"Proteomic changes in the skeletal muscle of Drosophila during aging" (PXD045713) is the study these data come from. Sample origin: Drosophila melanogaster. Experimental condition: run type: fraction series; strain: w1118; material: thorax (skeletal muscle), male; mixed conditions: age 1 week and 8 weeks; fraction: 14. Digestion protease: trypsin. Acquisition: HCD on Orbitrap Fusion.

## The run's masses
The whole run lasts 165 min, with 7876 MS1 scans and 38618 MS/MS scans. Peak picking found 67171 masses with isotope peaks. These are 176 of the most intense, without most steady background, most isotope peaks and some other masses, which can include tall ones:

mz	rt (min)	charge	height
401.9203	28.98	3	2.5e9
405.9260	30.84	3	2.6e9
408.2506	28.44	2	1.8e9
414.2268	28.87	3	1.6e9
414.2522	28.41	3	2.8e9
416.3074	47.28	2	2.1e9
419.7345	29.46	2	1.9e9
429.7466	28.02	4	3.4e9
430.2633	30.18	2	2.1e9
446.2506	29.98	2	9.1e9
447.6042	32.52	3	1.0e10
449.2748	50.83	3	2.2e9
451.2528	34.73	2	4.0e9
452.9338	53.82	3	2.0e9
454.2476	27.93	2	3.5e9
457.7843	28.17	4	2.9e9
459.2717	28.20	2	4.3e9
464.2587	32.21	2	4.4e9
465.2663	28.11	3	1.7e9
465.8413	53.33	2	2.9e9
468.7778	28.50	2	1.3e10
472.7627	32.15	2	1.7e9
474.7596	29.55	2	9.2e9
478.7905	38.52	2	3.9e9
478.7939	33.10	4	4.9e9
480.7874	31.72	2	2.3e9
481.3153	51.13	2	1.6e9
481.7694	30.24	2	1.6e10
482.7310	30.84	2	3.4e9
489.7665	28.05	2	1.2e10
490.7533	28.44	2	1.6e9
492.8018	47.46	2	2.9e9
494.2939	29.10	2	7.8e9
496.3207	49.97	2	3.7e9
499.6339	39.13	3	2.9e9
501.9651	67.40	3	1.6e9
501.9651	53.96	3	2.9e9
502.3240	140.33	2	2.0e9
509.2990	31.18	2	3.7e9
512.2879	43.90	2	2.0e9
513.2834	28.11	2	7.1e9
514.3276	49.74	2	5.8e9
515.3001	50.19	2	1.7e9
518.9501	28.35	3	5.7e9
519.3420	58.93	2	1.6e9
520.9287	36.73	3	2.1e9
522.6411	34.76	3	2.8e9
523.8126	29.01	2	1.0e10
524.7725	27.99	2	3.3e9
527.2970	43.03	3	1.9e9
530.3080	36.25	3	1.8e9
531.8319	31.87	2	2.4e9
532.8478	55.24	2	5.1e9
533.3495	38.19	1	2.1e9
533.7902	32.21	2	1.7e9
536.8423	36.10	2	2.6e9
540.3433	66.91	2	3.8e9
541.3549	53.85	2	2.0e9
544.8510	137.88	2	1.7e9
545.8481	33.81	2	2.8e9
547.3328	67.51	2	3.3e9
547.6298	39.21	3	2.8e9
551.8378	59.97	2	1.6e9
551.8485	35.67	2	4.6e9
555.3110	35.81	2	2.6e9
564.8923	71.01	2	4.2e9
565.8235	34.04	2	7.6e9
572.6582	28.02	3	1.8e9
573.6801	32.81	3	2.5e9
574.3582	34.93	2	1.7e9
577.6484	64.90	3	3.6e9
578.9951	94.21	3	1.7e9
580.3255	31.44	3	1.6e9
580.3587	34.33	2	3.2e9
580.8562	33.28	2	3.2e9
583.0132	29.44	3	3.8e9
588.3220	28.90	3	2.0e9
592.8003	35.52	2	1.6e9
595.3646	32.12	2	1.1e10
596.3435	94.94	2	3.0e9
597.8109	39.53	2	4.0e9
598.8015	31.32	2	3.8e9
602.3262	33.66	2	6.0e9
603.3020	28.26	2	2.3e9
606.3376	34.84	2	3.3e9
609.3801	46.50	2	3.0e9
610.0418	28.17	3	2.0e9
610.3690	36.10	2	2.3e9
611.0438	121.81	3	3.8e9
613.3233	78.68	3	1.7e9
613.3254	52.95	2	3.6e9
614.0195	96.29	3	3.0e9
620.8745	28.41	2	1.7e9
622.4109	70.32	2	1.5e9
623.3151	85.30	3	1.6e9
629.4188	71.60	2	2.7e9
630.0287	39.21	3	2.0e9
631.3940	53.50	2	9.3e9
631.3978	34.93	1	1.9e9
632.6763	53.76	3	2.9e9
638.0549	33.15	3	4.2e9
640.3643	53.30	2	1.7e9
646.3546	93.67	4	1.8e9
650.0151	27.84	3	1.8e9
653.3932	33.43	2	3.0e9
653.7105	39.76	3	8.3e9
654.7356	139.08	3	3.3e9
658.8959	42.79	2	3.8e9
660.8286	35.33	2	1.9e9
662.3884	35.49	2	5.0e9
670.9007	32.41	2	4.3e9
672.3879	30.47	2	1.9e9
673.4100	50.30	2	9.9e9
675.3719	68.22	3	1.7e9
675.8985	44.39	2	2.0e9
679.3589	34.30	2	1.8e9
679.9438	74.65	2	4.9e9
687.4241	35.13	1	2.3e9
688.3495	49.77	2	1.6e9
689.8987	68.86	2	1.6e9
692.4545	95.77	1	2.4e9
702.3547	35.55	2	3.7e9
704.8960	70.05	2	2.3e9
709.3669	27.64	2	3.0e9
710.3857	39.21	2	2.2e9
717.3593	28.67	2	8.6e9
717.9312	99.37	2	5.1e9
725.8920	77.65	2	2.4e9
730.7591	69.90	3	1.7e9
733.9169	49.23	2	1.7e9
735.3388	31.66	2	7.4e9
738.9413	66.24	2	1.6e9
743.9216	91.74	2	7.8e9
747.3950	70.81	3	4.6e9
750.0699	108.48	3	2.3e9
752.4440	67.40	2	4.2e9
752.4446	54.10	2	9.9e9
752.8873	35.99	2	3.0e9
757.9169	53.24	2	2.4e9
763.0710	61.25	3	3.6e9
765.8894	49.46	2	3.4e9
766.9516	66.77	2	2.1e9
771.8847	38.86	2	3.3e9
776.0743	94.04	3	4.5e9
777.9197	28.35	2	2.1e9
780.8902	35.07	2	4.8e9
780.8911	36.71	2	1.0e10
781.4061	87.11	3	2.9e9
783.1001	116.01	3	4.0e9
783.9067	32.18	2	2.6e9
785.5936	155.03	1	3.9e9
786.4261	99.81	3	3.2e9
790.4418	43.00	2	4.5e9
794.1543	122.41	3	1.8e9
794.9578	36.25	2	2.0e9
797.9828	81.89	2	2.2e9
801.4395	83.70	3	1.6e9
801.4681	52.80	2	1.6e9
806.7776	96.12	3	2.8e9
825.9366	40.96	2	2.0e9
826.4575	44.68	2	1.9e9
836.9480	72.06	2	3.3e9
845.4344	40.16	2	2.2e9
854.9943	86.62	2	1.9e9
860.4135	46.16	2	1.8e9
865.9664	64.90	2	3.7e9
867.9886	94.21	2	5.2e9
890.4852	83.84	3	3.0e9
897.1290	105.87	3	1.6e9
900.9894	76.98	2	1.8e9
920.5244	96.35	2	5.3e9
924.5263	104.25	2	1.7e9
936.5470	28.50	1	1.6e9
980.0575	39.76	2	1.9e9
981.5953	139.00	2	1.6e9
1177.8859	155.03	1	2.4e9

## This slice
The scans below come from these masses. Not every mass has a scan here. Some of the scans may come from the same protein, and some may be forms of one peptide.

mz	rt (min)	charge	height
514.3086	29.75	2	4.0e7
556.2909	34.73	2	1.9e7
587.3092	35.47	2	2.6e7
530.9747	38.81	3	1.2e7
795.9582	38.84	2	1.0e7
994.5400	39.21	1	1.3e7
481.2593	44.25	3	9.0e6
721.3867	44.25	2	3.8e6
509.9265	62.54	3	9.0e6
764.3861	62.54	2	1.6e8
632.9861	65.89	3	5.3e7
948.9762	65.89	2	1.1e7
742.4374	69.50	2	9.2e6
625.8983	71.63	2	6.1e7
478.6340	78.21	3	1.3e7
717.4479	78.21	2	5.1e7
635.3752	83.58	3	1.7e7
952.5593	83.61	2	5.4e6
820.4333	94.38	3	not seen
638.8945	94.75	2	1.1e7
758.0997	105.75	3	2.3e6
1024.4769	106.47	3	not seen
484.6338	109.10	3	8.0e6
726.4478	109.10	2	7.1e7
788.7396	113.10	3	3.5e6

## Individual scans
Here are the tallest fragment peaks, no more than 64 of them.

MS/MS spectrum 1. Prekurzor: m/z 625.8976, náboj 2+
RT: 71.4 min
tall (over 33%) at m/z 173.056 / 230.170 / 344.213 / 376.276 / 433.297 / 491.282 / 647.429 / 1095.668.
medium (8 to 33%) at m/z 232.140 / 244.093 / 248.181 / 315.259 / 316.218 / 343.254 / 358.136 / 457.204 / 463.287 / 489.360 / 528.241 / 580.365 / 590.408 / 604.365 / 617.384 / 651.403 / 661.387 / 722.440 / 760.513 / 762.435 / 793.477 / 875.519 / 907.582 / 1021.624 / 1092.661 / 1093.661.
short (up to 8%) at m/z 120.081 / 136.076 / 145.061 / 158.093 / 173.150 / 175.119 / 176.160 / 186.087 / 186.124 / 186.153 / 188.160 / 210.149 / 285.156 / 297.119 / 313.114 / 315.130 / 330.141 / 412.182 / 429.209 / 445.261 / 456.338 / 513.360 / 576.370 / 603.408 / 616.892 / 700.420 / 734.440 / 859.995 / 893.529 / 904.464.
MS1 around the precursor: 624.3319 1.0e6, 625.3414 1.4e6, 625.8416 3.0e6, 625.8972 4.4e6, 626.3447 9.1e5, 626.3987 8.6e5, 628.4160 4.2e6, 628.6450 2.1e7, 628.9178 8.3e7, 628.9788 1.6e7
Leading candidate: [+229.1629]-NFIGTLK[+229.1629] - 0.99
Source protein: U6 snRNA-associated Sm-like protein LSm8 (l(3)neo7, Q9W087)
Peak assignments:
120.081,immonium F
230.170,cleaved tag
316.218,a1
344.213,b1
376.276,y1
463.287,a2
489.360,y2
491.282,b2
576.370,a3
590.408,y3
604.365,b3
616.892,precursor-H2O++
617.384,precursor-NH3++
647.429,y4
661.387,b4
734.440,a5
760.513,y5
762.435,b5
875.519,b6
907.582,y6

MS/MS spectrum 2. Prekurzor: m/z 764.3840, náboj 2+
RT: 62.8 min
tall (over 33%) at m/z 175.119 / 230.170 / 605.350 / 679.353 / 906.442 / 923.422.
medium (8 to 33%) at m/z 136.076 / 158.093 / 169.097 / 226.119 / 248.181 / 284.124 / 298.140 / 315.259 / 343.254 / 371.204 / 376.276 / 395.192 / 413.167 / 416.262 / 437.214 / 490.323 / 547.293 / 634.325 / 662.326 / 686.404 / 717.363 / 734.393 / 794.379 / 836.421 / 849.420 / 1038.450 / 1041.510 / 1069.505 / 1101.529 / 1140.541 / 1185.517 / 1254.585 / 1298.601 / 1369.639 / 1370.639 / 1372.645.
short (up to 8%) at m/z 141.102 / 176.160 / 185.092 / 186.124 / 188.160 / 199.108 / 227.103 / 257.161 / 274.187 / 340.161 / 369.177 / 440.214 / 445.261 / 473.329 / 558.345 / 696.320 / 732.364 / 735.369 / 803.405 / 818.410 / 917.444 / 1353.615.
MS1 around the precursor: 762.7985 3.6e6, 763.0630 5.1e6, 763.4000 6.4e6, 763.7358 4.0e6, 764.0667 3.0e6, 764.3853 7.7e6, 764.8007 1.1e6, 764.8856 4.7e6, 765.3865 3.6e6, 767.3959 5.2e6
Leading candidate: [+229.1629]-LFDEDGYANVR - 0.99
Source protein: Translocon-associated protein subunit delta (Tapdelta, Q7KLX3)
Peak assignments:
136.076,immonium Y
158.093,y1-NH3
175.119,y1
230.170,cleaved tag
257.161,y2-NH3
274.187,y2
315.259,a1
343.254,b1
371.204,y3-NH3
490.323,b2
605.350,b3
662.326,y6-NH3
679.353,y6
734.393,b4
794.379,y7
849.420,b5
906.442,b6
923.422,y8
1038.450,y9
1041.510,a7
1069.505,b7
1140.541,b8
1185.517,y10
1254.585,b9

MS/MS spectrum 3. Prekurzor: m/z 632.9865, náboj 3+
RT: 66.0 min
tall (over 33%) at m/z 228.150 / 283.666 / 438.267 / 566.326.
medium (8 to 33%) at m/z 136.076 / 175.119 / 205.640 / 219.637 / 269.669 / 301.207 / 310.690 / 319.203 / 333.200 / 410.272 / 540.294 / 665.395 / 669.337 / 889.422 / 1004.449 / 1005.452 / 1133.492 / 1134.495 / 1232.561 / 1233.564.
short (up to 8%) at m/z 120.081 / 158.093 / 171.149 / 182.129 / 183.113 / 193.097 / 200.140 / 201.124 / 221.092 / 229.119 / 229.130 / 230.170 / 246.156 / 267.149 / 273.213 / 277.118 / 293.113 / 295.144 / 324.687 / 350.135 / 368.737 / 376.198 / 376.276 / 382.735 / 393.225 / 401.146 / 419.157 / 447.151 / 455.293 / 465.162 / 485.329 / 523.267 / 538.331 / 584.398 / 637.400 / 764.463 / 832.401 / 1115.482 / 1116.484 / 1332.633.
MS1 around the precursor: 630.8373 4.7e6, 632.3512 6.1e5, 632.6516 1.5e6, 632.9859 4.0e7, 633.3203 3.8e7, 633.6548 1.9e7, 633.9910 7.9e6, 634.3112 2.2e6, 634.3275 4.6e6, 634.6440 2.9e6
Leading candidate: [+229.1629]-AHQVVEDGYEFFAR - 0.99
Source protein: Serine/threonine-protein phosphatase beta isoform (flw, P48462)
Peak assignments:
120.081,immonium F
136.076,immonium Y
158.093,y1-NH3
175.119,y1
193.097,internal GY-CO
201.124,internal VE-CO
219.637,b2++
221.092,internal GY
229.119,internal VE
229.130,y2-NH3
230.170,cleaved tag
246.156,y2
267.149,internal FF-CO
273.213,a1
277.118,internal EF
283.666,b3++
293.113,internal YE
295.144,internal FF
301.207,b1
324.687,b4-NH3++
333.200,b4++
350.135,internal GYE
376.198,y3-NH3
382.735,b5++
393.225,y3
410.272,a2
438.267,b2
465.162,internal EDGY
523.267,y4-NH3
538.331,a3
540.294,y4
566.326,b3
637.400,a4
665.395,b4
669.337,y5
764.463,b5
832.401,y6
889.422,y7
1004.449,y8
1005.452,y8 M+1
1115.482,y9-H2O
1116.484,y9-H2O M+1
1133.492,y9
1134.495,y9 M+1
1232.561,y10
1233.564,y10 M+1

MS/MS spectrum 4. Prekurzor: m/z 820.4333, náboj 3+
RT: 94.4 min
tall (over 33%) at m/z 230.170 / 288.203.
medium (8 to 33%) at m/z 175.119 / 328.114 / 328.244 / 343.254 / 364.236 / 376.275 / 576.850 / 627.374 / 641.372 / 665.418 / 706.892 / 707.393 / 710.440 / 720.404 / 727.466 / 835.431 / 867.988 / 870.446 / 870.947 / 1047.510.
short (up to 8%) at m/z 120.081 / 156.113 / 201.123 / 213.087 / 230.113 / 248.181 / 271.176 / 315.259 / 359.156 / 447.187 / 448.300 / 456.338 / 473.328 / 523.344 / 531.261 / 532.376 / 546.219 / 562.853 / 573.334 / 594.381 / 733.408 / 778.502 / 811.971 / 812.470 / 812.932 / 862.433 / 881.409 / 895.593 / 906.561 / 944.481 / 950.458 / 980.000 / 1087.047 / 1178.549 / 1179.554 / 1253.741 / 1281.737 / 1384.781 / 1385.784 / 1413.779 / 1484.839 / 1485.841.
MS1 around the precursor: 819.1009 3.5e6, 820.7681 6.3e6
Leading candidate: [+229.1629]-IIRDPVTQEMPDDFAVDIR - 0.99
Source protein: Probable cytochrome P450 12e1, mitochondrial (Cyp12e1, Q9VGZ0)
Peak assignments:
120.081,immonium F
175.119,y1
201.123,internal VT
213.087,internal DP
230.113,internal TQ
230.170,cleaved tag
271.176,y2-NH3
288.203,y2
315.259,a1
328.114,internal PDD
343.254,b1
359.156,internal TQE
364.236,b4++
456.338,b2
546.219,internal PDDFA
573.334,y5
576.850,b8++
641.372,b9++
706.892,b10++
707.393,b10++ M+1
710.440,b4-NH3
720.404,y6
727.466,b4
812.932,b12++
835.431,y7
870.446,b13++
870.947,b13++ M+1
906.561,b6-NH3
950.458,y8
1047.510,y9
1178.549,y10
1179.554,y10 M+1
1253.741,a9
1281.737,b9

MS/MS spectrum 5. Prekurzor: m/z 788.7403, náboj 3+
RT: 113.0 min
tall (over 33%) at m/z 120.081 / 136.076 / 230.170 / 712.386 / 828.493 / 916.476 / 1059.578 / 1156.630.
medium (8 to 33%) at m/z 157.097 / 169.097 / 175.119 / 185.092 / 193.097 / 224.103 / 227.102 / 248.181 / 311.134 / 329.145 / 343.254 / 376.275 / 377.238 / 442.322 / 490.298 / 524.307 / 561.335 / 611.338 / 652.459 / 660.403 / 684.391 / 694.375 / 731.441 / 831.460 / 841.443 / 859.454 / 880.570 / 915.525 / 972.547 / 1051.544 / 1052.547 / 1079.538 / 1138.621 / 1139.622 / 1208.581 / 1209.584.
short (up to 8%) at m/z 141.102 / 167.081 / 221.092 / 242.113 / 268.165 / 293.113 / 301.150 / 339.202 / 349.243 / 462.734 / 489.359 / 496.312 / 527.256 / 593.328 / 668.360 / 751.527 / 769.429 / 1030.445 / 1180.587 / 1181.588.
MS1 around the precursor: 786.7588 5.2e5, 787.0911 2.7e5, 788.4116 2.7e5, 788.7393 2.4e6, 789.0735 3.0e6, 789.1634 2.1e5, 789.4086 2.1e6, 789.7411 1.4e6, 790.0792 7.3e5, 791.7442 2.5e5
Leading candidate: [+229.1629]-FFSTFGYEPSGSPAVATLTR - 0.99
Source protein: Neuropilin and tolloid-like, isoform B (Neto, G4LU05)
Peak assignments:
120.081,immonium F
136.076,immonium Y
141.102,internal PA-CO
157.097,internal PS-CO
167.081,internal PS-H2O
169.097,internal PA
175.119,y1
185.092,internal PS
193.097,internal GY-CO
221.092,internal GY
224.103,internal PSG-H2O
227.102,internal EP
230.170,cleaved tag
242.113,internal PSG
268.165,internal PAV
293.113,internal YE
329.145,internal PSGS
339.202,internal PAVA
349.243,a1
377.238,b1
490.298,y4
496.312,a2
524.307,b2
561.335,y5
593.328,b3-H2O
611.338,b3
660.403,y6
684.391,a4
694.375,b4-H2O
712.386,b4
731.441,y7
828.493,y8
831.460,a5
841.443,b5-H2O
859.454,b5
915.525,y9
916.476,b6
972.547,y10
1051.544,a7
1052.547,a7 M+1
1059.578,y11
1079.538,b7
1138.621,y12-H2O
1139.622,y12-H2O M+1
1156.630,y12
1180.587,a8
1181.588,a8 M+1
1208.581,b8
1209.584,b8 M+1

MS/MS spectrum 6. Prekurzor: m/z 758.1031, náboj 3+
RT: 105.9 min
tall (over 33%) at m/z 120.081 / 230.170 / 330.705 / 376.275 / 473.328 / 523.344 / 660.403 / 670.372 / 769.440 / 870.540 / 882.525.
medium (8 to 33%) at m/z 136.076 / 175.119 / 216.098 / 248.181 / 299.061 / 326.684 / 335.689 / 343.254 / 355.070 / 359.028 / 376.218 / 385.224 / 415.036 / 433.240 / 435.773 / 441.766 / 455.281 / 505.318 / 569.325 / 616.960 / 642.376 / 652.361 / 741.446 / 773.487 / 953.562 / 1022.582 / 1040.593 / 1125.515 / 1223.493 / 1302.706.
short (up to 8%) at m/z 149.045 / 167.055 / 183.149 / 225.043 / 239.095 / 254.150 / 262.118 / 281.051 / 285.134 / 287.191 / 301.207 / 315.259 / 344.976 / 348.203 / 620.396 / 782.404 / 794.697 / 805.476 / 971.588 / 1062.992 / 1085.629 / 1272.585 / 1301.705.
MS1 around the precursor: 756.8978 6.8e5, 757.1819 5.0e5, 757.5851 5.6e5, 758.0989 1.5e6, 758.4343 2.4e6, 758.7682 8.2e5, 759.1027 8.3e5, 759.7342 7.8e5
Leading candidate: [+229.1629]-GPANTVLASFNTPLHFK[+229.1629] - 0.99
Source protein: Gag protein (gag, O01350)
Peak assignments:
120.081,immonium F
216.098,internal NT
230.170,cleaved tag
262.118,internal FN
285.134,internal HF
287.191,b1
330.705,y3++
348.203,internal PLH
376.275,y1
435.773,y5++
455.281,b3
523.344,y2
569.325,b4
642.376,a5
652.361,b5-H2O
660.403,y3
670.372,b5
741.446,a6
769.440,b6
773.487,y4
870.540,y5
882.525,b7
953.562,b8
971.588,y6
1022.582,b9-H2O
1040.593,b9
1085.629,y7
1301.705,b11
1302.706,y9-NH3

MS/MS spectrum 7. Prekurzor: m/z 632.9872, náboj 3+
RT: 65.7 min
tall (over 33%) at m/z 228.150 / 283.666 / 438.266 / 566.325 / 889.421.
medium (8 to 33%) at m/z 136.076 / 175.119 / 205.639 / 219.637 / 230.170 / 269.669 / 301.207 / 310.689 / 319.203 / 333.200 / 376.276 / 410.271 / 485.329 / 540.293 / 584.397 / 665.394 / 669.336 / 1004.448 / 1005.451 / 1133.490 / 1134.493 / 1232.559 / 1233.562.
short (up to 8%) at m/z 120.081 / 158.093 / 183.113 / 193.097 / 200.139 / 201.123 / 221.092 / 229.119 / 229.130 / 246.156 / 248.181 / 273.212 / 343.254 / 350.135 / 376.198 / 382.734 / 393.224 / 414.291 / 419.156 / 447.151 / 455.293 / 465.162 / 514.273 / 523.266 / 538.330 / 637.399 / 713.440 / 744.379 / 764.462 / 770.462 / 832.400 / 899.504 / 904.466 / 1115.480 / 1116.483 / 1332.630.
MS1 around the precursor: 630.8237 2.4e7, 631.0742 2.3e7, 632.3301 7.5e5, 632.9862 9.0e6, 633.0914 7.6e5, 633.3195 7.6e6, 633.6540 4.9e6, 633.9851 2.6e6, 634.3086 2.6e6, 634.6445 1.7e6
The same precursor as scan 3 and at about the same time. The peaks in common include that scan's y3, y4, y5, y6, y7, y8, y9 and y10.
Leading candidate: [+229.1629]-AHQVVEDGYEFFAR - 0.99
Source protein: Serine/threonine-protein phosphatase beta isoform (flw, P48462)
Peak assignments:
120.081,immonium F
136.076,immonium Y
158.093,y1-NH3
175.119,y1
193.097,internal GY-CO
201.123,internal VE-CO
219.637,b2++
221.092,internal GY
229.119,internal VE
229.130,y2-NH3
230.170,cleaved tag
246.156,y2
273.212,a1
283.666,b3++
301.207,b1
333.200,b4++
350.135,internal GYE
376.198,y3-NH3
382.734,b5++
393.224,y3
410.271,a2
438.266,b2
465.162,internal EDGY
523.266,y4-NH3
538.330,a3
540.293,y4
566.325,b3
637.399,a4
665.394,b4
669.336,y5
764.462,b5
832.400,y6
889.421,y7
1004.448,y8
1005.451,y8 M+1
1115.480,y9-H2O
1116.483,y9-H2O M+1
1133.490,y9
1134.493,y9 M+1
1232.559,y10
1233.562,y10 M+1
Likely also present: [+229.1629]-IAAVEGEEFM[+15.9949]QQM[+15.9949]R (3+, m/z 633.98): b2 414.291, b3 485.329, b4 584.397, b5 713.440, b6 770.462, b7 899.504

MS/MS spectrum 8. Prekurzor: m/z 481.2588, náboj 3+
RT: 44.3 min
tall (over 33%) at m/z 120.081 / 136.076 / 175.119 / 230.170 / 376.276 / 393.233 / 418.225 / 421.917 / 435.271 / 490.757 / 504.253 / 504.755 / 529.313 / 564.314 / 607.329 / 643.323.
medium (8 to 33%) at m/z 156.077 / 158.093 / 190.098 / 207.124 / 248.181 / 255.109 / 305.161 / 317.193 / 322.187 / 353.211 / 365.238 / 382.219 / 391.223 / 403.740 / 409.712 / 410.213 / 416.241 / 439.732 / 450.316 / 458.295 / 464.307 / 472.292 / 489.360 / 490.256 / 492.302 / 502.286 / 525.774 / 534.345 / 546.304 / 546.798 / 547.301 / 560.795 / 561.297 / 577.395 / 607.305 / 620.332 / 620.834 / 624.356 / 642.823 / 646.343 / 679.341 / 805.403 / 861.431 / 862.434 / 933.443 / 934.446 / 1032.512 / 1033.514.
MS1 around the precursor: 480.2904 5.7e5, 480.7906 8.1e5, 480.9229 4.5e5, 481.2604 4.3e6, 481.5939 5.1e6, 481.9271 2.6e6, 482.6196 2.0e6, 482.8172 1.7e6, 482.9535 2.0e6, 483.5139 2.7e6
Leading candidate: [+229.1629]-YVDRDELFR - 0.99
Source protein: RING-type E3 ubiquitin transferase (CG11414, Q8IGT4)
Peak assignments:
120.081,immonium F
136.076,immonium Y
158.093,y1-NH3
175.119,y1
230.170,cleaved tag
305.161,y2-NH3
322.187,y2
365.238,a1
382.219,b4++
393.233,b1
409.712,y6-NH3++
410.213,y6-NH3++ M+1
418.225,y6++
435.271,y3
439.732,b5++
464.307,a2
492.302,b2
504.253,b6++
504.755,b6++ M+1
546.304,y4-H2O
560.795,b7++
564.314,y4
607.329,b3
679.341,y5
861.431,b5-NH3
862.434,b5-NH3 M+1
933.443,y7-NH3
1032.512,y8-NH3

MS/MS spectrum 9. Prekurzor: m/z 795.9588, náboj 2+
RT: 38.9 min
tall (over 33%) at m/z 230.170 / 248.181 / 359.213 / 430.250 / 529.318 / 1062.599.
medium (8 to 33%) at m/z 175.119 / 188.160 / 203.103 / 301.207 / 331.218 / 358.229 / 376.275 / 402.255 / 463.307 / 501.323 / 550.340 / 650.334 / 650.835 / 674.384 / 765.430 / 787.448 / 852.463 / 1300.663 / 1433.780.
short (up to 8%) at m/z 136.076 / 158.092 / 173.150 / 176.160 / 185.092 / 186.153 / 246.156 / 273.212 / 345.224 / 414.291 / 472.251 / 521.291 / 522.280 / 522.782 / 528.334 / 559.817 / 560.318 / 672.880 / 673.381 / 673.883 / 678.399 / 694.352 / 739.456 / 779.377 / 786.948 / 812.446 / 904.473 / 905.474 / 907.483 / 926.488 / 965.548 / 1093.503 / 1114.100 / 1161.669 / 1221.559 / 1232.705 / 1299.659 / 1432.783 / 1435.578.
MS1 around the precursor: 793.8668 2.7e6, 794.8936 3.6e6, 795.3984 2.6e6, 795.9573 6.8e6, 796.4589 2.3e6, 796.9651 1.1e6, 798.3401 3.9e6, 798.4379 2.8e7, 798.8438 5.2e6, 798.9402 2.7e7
Leading candidate: [+229.1629]-EAVPLSSQSSK[+229.1629] - 0.99
Source protein: Neuropilin and tolloid-like, isoform B (Neto, G4LU05)
Peak assignments:
230.170,cleaved tag
331.218,a1
359.213,b1
376.275,y1
402.255,a2
430.250,b2
463.307,y2
501.323,a3
529.318,b3
550.340,y3
678.399,y4
739.456,b5
765.430,y5
786.948,precursor-H2O++
787.448,precursor-NH3++
852.463,y6
965.548,y7
1062.599,y8
1161.669,y9
1232.705,y10

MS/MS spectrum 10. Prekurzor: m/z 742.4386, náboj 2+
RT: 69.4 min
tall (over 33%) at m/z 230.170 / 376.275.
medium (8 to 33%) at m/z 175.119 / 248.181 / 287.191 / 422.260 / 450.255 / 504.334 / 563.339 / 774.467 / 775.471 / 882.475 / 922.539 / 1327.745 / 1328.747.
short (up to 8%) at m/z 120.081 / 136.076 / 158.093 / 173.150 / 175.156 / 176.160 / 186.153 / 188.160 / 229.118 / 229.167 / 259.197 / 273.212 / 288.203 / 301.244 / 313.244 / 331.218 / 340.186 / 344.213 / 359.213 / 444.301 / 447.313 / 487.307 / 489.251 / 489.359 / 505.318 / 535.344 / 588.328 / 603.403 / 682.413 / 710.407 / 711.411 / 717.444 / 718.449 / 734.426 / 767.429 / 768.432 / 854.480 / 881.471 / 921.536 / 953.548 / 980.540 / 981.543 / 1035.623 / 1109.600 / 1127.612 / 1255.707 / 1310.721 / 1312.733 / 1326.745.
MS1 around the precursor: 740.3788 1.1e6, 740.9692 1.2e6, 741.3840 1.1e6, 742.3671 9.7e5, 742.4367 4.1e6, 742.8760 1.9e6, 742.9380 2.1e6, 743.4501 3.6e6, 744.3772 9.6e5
Leading candidate: [+229.1629]-GYIFGNVQK[+229.1629] - 0.99
Source protein: GH16255p (jeb, Q95NU8)
Peak assignments:
120.081,immonium F
136.076,immonium Y
230.170,cleaved tag
259.197,a1
287.191,b1
376.275,y1
422.260,a2
450.255,b2
487.307,y2-NH3
504.334,y2
535.344,a3
563.339,b3
603.403,y3
682.413,a4
710.407,b4
717.444,y4
767.429,b5
774.467,y5
881.471,b6
921.536,y6
980.540,b7

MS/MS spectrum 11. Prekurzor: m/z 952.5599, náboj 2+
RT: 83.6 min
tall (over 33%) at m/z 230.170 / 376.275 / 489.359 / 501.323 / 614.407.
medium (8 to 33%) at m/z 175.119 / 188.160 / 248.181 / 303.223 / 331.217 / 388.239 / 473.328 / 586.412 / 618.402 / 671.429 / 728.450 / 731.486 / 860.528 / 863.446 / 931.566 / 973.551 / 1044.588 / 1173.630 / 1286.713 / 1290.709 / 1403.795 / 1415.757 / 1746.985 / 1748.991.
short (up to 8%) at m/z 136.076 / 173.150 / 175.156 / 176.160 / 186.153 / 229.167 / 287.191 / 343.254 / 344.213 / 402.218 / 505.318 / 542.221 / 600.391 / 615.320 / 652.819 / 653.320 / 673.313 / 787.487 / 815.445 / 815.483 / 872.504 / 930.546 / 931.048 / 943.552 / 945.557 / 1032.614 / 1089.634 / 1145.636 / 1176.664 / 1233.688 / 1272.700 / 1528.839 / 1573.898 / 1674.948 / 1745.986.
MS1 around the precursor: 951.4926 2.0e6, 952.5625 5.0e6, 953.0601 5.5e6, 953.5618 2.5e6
Leading candidate: [+229.1629]-TGLIGGSGTAEIELK[+229.1629] - 0.99
Source protein: Pyruvate kinase (Pyk, O62619)
Peak assignments:
230.170,cleaved tag
303.223,a1
331.217,b1
376.275,y1
388.239,b2
473.328,a3
489.359,y2
501.323,b3
586.412,a4
600.391,y3-H2O
614.407,b4
618.402,y3
671.429,b5
728.450,b6
731.486,y4
787.487,a7
815.483,b7
860.528,y5
872.504,b8
931.566,y6
943.552,precursor-H2O++
945.557,a9
973.551,b9
1032.614,y7
1044.588,b10
1089.634,y8
1145.636,a11
1173.630,b11
1176.664,y9
1233.688,y10
1272.700,y11-H2O
1286.713,b12
1290.709,y11
1403.795,y12
1415.757,b13
1528.839,b14
1573.898,y14

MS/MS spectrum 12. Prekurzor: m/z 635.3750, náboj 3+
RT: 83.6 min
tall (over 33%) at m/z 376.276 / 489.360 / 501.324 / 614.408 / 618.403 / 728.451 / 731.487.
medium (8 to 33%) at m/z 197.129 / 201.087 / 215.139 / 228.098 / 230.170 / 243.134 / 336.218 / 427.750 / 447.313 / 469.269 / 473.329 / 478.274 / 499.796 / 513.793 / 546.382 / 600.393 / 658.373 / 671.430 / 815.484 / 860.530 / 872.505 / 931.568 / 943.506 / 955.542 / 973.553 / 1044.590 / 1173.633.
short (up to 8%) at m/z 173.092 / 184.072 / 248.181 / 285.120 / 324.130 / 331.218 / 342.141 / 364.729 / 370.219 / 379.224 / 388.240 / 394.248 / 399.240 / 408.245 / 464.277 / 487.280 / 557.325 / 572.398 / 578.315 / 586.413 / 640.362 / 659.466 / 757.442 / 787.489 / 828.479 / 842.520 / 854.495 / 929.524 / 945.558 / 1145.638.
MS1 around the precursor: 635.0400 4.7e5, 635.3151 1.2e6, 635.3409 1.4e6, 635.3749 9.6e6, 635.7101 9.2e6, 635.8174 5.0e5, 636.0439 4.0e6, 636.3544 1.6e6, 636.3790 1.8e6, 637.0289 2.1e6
The same neutral mass as scan 11, in a different charge state and at about the same time. Recurring here: that scan's b10, b11, y1, y2, y3, y4, y5 and y6.
Leading candidate: [+229.1629]-TGLIGGSGTAEIELK[+229.1629] - 0.99
Source protein: Pyruvate kinase (Pyk, O62619)
Peak assignments:
173.092,internal TA
201.087,internal AE
215.139,internal EI-CO
230.170,cleaved tag
243.134,internal EI
331.218,b1
376.276,y1
388.240,b2
473.329,a3
489.360,y2
501.324,b3
586.413,a4
600.393,y3-H2O
614.408,b4
618.403,y3
671.430,b5
728.451,b6
731.487,y4
787.489,a7
815.484,b7
842.520,y5-H2O
854.495,b8-H2O
860.530,y5
872.505,b8
931.568,y6
945.558,a9
955.542,b9-H2O
973.553,b9
1044.590,b10
1145.638,a11
1173.633,b11

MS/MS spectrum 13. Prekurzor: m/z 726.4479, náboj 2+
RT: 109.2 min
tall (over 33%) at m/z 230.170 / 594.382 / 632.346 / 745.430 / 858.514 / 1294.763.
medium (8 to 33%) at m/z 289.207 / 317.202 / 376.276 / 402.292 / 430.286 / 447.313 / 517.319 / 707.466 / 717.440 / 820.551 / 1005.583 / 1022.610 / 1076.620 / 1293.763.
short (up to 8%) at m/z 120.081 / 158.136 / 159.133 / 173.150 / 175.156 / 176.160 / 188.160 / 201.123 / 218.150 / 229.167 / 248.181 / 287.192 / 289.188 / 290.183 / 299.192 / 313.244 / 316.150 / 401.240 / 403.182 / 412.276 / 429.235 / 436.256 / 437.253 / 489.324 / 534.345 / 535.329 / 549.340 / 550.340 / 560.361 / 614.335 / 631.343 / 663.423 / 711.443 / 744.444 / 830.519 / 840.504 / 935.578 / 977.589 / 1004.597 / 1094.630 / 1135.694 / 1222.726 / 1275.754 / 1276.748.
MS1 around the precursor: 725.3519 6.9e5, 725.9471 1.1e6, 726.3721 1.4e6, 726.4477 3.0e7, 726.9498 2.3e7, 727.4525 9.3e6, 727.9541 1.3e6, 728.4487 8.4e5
Leading candidate: [+229.1629]-SLSDILFAK[+229.1629] - 0.99
Source protein: Gag protein (gag, O01350)
Peak assignments:
120.081,immonium F
201.123,internal LS
230.170,cleaved tag
289.207,a1
316.150,internal LSD
317.202,b1
376.276,y1
402.292,a2
412.276,b2-H2O
429.235,internal LSDI
430.286,b2
447.313,y2
489.324,a3
517.319,b3
594.382,y3
614.335,b4-H2O
632.346,b4
707.466,y4
717.440,precursor-H2O++
745.430,b5
820.551,y5
830.519,a6
840.504,b6-H2O
858.514,b6
935.578,y6
977.589,a7
1004.597,y7-H2O
1005.583,b7
1022.610,y7
1076.620,b8
1135.694,y8

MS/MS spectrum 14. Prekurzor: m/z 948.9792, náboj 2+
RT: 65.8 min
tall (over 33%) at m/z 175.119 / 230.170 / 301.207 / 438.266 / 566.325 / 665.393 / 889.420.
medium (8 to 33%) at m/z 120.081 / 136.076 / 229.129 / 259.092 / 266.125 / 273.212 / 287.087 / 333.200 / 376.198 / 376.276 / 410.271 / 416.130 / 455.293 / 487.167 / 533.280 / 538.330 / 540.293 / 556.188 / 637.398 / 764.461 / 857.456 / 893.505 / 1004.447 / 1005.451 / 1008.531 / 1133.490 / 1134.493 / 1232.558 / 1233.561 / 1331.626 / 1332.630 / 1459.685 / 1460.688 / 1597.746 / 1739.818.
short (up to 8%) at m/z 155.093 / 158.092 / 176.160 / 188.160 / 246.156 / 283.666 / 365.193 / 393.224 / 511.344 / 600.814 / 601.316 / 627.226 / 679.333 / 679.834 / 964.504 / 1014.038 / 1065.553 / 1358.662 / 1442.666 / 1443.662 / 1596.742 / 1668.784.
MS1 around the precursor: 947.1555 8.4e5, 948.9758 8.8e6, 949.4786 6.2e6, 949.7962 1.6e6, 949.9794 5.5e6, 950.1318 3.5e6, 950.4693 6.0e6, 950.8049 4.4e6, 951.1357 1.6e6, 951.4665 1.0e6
The same neutral mass as scan 7, at another charge and at about the same time. Recurring here: scan 7's y1, y2, y3, y4, y7, y8, y9 and y10.
Leading candidate: [+229.1629]-AHQVVEDGYEFFAR - 0.99
Source protein: Serine/threonine-protein phosphatase beta isoform (flw, P48462)
Peak assignments:
120.081,immonium F
136.076,immonium Y
158.092,y1-NH3
175.119,y1
229.129,y2-NH3
230.170,cleaved tag
246.156,y2
266.125,internal HQ
273.212,a1
301.207,b1
365.193,internal HQV
376.198,y3-NH3
393.224,y3
410.271,a2
438.266,b2
533.280,b8++
538.330,a3
540.293,y4
566.325,b3
637.398,a4
665.393,b4
679.333,b10++
679.834,b10++ M+1
764.461,b5
889.420,y7
893.505,b6
1004.447,y8
1005.451,y8 M+1
1008.531,b7
1065.553,b8
1133.490,y9
1134.493,y9 M+1
1232.558,y10
1233.561,y10 M+1
1331.626,y11
1332.630,y11 M+1
1442.666,y12-NH3
1443.662,y12-NH3 M+1
1459.685,y12
1460.688,y12 M+1
1596.742,y13

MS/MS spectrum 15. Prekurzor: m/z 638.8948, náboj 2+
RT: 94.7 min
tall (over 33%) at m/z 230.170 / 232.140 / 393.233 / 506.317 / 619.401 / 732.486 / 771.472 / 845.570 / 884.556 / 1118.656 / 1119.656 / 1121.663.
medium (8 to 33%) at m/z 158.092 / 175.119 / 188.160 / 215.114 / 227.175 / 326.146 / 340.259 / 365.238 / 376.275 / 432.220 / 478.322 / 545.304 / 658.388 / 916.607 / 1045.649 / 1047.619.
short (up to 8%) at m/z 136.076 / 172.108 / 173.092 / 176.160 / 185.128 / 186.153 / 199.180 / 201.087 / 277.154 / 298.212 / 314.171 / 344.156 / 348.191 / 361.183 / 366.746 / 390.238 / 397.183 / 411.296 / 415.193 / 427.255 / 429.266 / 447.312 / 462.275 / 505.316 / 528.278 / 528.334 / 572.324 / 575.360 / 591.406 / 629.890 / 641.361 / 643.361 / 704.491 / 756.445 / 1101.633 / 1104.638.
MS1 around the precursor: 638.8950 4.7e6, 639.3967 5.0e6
Leading candidate: [+229.1629]-YIILLAEGR - 0.99
Source protein: Adenosylhomocysteinase-like 1 (AhcyL1, Q9VZX9)
Peak assignments:
136.076,immonium Y
158.092,y1-NH3
173.092,internal AE-CO
175.119,y1
185.128,internal LA
199.180,internal II-CO
201.087,internal AE
215.114,y2-NH3
227.175,internal II
230.170,cleaved tag
232.140,y2
298.212,internal LLA
314.171,internal LAE
340.259,internal IIL
344.156,y3-NH3
361.183,y3
365.238,a1
393.233,b1
411.296,internal ILLA
415.193,y4-NH3
427.255,internal LLAE
432.220,y4
478.322,a2
506.317,b2
528.278,y5-NH3
545.304,y5
591.406,a3
619.401,b3
629.890,precursor-H2O++
641.361,y6-NH3
658.388,y6
704.491,a4
732.486,b4
771.472,y7
845.570,b5
884.556,y8
916.607,b6
1045.649,b7

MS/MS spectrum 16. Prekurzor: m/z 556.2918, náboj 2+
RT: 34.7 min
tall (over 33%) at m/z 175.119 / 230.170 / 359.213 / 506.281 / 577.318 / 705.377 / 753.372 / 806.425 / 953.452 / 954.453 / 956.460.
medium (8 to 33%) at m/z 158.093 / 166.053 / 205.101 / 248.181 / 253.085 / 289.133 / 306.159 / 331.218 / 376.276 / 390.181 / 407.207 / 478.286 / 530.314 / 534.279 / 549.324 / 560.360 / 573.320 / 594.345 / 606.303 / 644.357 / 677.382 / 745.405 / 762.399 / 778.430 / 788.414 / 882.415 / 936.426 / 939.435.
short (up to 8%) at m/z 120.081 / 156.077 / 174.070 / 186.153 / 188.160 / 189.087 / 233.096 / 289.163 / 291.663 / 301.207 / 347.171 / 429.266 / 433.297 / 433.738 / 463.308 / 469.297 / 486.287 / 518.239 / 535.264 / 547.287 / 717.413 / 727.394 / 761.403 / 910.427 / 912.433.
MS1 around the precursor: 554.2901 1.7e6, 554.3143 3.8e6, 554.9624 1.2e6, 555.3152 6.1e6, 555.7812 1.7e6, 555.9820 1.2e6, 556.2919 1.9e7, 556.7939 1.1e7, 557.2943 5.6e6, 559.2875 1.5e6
Leading candidate: [+229.1629]-EFAQTMR - 0.99
Source protein: T-complex protein 1 subunit theta (CCT8, Q7K3J0)
Peak assignments:
120.081,immonium F
158.093,y1-NH3
175.119,y1
205.101,internal TM-CO
230.170,cleaved tag
233.096,internal TM
289.133,y2-NH3
306.159,y2
331.218,a1
347.171,internal FAQ
359.213,b1
390.181,y3-NH3
407.207,y3
478.286,a2
506.281,b2
518.239,y4-NH3
535.264,y4
547.287,precursor-H2O++
549.324,a3
577.318,b3
606.303,y5
677.382,a4
705.377,b4
753.372,y6
778.430,a5
788.414,b5-H2O
806.425,b5

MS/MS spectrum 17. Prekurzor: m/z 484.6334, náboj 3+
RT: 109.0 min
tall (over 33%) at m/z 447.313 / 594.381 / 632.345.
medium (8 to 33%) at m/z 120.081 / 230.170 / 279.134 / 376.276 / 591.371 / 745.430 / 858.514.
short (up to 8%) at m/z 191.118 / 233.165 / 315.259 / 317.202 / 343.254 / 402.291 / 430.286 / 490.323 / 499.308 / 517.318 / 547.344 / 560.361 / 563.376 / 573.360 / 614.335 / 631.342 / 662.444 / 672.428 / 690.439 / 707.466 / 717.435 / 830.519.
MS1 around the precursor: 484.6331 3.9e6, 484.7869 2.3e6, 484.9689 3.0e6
The same neutral mass as scan 13, at another charge and at about the same time. The peaks in common include scan 13's b3, b4, b5, b6, y1, y2, y3 and y4.
Leading candidate: [+229.1629]-SLSDILFAK[+229.1629] - 0.99
Source protein: Gag protein (gag, O01350)
Peak assignments:
120.081,immonium F
230.170,cleaved tag
317.202,b1
376.276,y1
402.291,a2
430.286,b2
447.313,y2
499.308,b3-H2O
517.318,b3
594.381,y3
614.335,b4-H2O
632.345,b4
690.439,y4-NH3
707.466,y4
717.435,a5
745.430,b5
830.519,a6
858.514,b6

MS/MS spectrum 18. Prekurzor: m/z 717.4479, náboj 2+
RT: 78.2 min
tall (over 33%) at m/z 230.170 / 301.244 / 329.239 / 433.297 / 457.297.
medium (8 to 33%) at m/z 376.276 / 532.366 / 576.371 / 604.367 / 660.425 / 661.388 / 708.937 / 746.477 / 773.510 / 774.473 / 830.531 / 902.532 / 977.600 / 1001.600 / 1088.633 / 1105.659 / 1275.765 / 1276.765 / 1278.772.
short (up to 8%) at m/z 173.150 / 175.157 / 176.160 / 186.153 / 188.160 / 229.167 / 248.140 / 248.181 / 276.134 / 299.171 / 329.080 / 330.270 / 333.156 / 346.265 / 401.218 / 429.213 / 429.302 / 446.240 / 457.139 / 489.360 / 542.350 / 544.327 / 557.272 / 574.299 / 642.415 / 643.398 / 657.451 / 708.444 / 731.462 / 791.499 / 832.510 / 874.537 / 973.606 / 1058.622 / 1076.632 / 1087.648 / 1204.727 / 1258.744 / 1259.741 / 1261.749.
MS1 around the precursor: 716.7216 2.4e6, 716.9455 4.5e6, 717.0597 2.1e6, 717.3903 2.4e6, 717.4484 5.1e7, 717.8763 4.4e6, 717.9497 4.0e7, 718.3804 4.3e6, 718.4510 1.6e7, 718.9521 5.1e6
Leading candidate: [+229.1629]-VQFGLQVGK[+229.1629] - 0.99
Source protein: Pyruvate kinase (Pyk, O62619)
Peak assignments:
230.170,cleaved tag
248.140,internal QF-CO
276.134,internal QF
299.171,internal GLQ
301.244,a1
329.239,b1
333.156,internal QFG
376.276,y1
429.302,a2
433.297,y2
446.240,internal QFGL
457.297,b2
532.366,y3
576.371,a3
604.367,b3
642.415,y4-H2O
643.398,y4-NH3
660.425,y4
661.388,b4
708.444,precursor-H2O++
708.937,precursor-NH3++
746.477,a5
773.510,y5
774.473,b5
830.531,y6
874.537,a6
902.532,b6
973.606,a7
977.600,y7
1001.600,b7
1058.622,b8
1088.633,y8-NH3
1105.659,y8

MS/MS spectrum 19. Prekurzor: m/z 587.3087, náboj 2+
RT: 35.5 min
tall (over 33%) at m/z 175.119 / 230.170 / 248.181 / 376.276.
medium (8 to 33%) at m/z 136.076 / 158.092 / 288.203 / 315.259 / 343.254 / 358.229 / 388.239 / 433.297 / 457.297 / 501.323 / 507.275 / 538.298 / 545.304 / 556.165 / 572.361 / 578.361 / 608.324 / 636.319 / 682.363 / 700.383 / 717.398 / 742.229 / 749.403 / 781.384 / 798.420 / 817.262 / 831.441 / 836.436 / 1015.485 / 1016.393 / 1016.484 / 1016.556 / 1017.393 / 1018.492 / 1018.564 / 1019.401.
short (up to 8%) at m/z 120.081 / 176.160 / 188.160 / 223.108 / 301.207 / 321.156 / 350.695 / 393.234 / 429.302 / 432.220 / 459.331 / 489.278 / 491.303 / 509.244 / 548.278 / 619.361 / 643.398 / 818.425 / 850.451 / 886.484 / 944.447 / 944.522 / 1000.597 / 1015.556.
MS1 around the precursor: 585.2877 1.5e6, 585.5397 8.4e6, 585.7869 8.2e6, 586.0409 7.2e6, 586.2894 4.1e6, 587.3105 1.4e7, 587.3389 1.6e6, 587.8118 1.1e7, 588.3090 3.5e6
Leading candidate: [+229.1629]-YNELSYR - 0.99
Source protein: COP9 signalosome complex subunit 4 (CSN4, Q9V345)
Peak assignments:
136.076,immonium Y
158.092,y1-NH3
175.119,y1
230.170,cleaved tag
321.156,y2-NH3
393.234,b1
507.275,b2
538.298,y4
608.324,a3
636.319,b3
749.403,b4
781.384,y6
818.425,b5-H2O
836.436,b5

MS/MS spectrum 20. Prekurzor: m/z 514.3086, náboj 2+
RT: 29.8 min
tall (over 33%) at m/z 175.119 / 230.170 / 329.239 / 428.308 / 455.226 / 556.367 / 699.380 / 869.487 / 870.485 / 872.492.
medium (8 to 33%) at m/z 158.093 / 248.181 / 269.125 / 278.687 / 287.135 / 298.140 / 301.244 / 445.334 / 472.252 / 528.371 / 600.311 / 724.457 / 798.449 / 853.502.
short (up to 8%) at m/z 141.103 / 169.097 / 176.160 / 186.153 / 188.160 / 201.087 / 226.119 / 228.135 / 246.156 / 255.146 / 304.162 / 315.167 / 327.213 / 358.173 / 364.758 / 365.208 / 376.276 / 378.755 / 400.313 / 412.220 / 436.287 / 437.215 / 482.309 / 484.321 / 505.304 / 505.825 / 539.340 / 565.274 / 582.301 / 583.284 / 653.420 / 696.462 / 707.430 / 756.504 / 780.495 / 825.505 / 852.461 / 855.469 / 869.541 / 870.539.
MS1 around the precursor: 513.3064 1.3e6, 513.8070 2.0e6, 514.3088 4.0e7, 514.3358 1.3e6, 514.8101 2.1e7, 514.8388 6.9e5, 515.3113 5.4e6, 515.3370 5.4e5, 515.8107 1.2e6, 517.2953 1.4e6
Leading candidate: [+229.1629]-VVQPAER - 0.99
Source protein: GH16255p (jeb, Q95NU8)
Peak assignments:
141.103,internal PA-CO
158.093,y1-NH3
169.097,internal PA
175.119,y1
201.087,internal AE
226.119,internal QP
228.135,internal VQ
230.170,cleaved tag
287.135,y2-NH3
298.140,internal PAE
301.244,a1
304.162,y2
329.239,b1
358.173,y3-NH3
400.313,a2
428.308,b2
455.226,y4-NH3
472.252,y4
505.304,precursor-H2O++
528.371,a3
539.340,b3-NH3
556.367,b3
582.301,y5-H2O
583.284,y5-NH3
600.311,y5
653.420,b4
696.462,a5
699.380,y6
707.430,b5-NH3
724.457,b5
825.505,a6
853.502,b6

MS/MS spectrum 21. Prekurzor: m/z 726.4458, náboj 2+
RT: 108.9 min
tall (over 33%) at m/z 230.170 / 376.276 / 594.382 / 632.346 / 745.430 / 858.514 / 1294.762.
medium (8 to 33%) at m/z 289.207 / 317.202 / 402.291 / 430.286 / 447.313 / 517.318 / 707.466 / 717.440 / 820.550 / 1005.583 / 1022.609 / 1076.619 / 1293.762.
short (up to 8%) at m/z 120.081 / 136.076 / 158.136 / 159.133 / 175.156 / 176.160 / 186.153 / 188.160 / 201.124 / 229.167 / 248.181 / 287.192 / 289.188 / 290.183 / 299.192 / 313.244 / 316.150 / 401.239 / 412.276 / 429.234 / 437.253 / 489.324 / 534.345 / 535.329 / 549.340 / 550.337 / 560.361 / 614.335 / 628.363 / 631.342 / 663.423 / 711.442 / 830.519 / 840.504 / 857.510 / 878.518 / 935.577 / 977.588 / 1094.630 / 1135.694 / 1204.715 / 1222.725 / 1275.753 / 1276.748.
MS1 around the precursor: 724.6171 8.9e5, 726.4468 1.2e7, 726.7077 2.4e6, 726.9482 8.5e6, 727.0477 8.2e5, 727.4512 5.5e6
Same neutral mass as scan 17, at another charge and at about the same time. The peaks in common include that scan's b3, b4, b5, b6, y1, y2, y3 and y4.
Leading candidate: [+229.1629]-SLSDILFAK[+229.1629] - 0.99
Source protein: Gag protein (gag, O01350)
Peak assignments:
120.081,immonium F
201.124,internal LS
230.170,cleaved tag
289.207,a1
316.150,internal LSD
317.202,b1
376.276,y1
402.291,a2
412.276,b2-H2O
429.234,internal LSDI
430.286,b2
447.313,y2
489.324,a3
517.318,b3
594.382,y3
614.335,b4-H2O
632.346,b4
707.466,y4
717.440,precursor-H2O++
745.430,b5
820.550,y5
830.519,a6
840.504,b6-H2O
858.514,b6
935.577,y6
977.588,a7
1005.583,b7
1022.609,y7
1076.619,b8
1135.694,y8

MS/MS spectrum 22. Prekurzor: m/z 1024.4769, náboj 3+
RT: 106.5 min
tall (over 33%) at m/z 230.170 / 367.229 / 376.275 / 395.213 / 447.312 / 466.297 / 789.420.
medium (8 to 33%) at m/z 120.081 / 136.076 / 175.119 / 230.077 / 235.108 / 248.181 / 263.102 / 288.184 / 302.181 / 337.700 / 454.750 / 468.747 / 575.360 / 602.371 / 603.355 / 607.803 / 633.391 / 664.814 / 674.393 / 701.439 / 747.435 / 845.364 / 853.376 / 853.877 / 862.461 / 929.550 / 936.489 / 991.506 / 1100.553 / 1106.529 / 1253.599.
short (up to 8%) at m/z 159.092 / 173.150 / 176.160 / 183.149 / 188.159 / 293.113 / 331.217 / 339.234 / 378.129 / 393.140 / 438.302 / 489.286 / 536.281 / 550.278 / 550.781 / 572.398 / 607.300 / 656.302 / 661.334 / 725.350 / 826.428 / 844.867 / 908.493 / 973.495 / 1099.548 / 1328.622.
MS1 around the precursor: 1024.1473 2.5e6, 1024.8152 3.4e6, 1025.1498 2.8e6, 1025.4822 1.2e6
Leading candidate: [+229.1629]-HVHADFYNDFDDLFDEDNWAK[+229.1629] - 0.99
Source protein: COP9 signalosome complex subunit 9 homolog (CG17059, Q7JVR7)
Peak assignments:
120.081,immonium F
136.076,immonium Y
159.092,immonium W
230.077,internal ND
230.170,cleaved tag
235.108,internal DF-CO
263.102,internal DF
302.181,b3++
337.700,b4++
339.234,a1
367.229,b1
376.275,y1
378.129,internal DFD
393.140,internal YND
395.213,b5++
438.302,a2
447.312,y2
466.297,b2
468.747,b6++
550.278,b7++
550.781,b7++ M+1
575.360,a3
603.355,b3
607.300,b8++
607.803,b8++ M+1
633.391,y3
656.302,b9-NH3++
664.814,b9++
674.393,b4
747.435,y4
789.420,b5
844.867,b12-NH3++
845.364,b12-NH3++ M+1
853.376,b12++
853.877,b12++ M+1
862.461,y5
908.493,a6
936.489,b6
973.495,y6-H2O
991.506,y6
1099.548,b7
1100.553,b7 M+1
1106.529,y7
1253.599,y8
1328.622,b9

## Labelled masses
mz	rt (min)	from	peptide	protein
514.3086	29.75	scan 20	[+229.1629]-VVQPAER	jeb
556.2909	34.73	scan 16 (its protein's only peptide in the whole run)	[+229.1629]-EFAQTMR	CCT8 (rests on one peptide)
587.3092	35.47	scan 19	[+229.1629]-YNELSYR	CSN4
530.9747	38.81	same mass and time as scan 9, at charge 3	[+229.1629]-EAVPLSSQSSK[+229.1629]	Neto
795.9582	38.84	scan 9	[+229.1629]-EAVPLSSQSSK[+229.1629]	Neto
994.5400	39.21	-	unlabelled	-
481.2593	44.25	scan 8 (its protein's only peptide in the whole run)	[+229.1629]-YVDRDELFR	RING-type E3 ubiquitin transferase (Q8IGT4) (rests on one peptide)
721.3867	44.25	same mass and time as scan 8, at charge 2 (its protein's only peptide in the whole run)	[+229.1629]-YVDRDELFR	RING-type E3 ubiquitin transferase (Q8IGT4) (rests on one peptide)
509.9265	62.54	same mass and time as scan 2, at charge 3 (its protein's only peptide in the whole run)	[+229.1629]-LFDEDGYANVR	Tapdelta (rests on one peptide)
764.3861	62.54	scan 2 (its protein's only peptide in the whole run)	[+229.1629]-LFDEDGYANVR	Tapdelta (rests on one peptide)
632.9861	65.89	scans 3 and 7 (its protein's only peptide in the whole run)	[+229.1629]-AHQVVEDGYEFFAR	flw (rests on one peptide)
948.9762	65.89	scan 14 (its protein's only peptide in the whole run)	[+229.1629]-AHQVVEDGYEFFAR	flw (rests on one peptide)
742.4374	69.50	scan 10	[+229.1629]-GYIFGNVQK[+229.1629]	jeb
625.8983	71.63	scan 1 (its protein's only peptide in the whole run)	[+229.1629]-NFIGTLK[+229.1629]	l(3)neo7 (rests on one peptide)
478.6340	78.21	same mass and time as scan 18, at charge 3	[+229.1629]-VQFGLQVGK[+229.1629]	Pyk
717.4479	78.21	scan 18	[+229.1629]-VQFGLQVGK[+229.1629]	Pyk
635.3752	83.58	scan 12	[+229.1629]-TGLIGGSGTAEIELK[+229.1629]	Pyk
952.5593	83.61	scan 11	[+229.1629]-TGLIGGSGTAEIELK[+229.1629]	Pyk
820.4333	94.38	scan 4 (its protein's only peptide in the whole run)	[+229.1629]-IIRDPVTQEMPDDFAVDIR	Cyp12e1 (rests on one peptide)
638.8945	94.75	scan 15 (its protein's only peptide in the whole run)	[+229.1629]-YIILLAEGR	AhcyL1 (rests on one peptide)
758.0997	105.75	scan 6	[+229.1629]-GPANTVLASFNTPLHFK[+229.1629]	gag
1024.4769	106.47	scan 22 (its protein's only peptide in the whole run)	[+229.1629]-HVHADFYNDFDDLFDEDNWAK[+229.1629]	CG17059 (rests on one peptide)
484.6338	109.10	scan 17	[+229.1629]-SLSDILFAK[+229.1629]	gag
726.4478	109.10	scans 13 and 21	[+229.1629]-SLSDILFAK[+229.1629]	gag
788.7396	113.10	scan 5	[+229.1629]-FFSTFGYEPSGSPAVATLTR	Neto

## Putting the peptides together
- Scans 5 and 9: 2 peptides of Neuropilin and tolloid-like, isoform B (Neto, G4LU05). These scans cover residues 520-530 and 660-679 of its 822 residues.
- Scans 6, 13, 17 and 21: 2 peptides of Gag protein (gag, O01350). These scans cover residues 165-181 and 263-271 of its 497 residues.
- Scans 10 and 20: 2 peptides of GH16255p (jeb, Q95NU8). These scans cover residues 175-183 and 212-218 of its 560 residues.
- Scans 11, 12 and 18: 2 peptides of Pyruvate kinase (Pyk, O62619). These scans cover residues 124-138 and 492-500 of its 533 residues.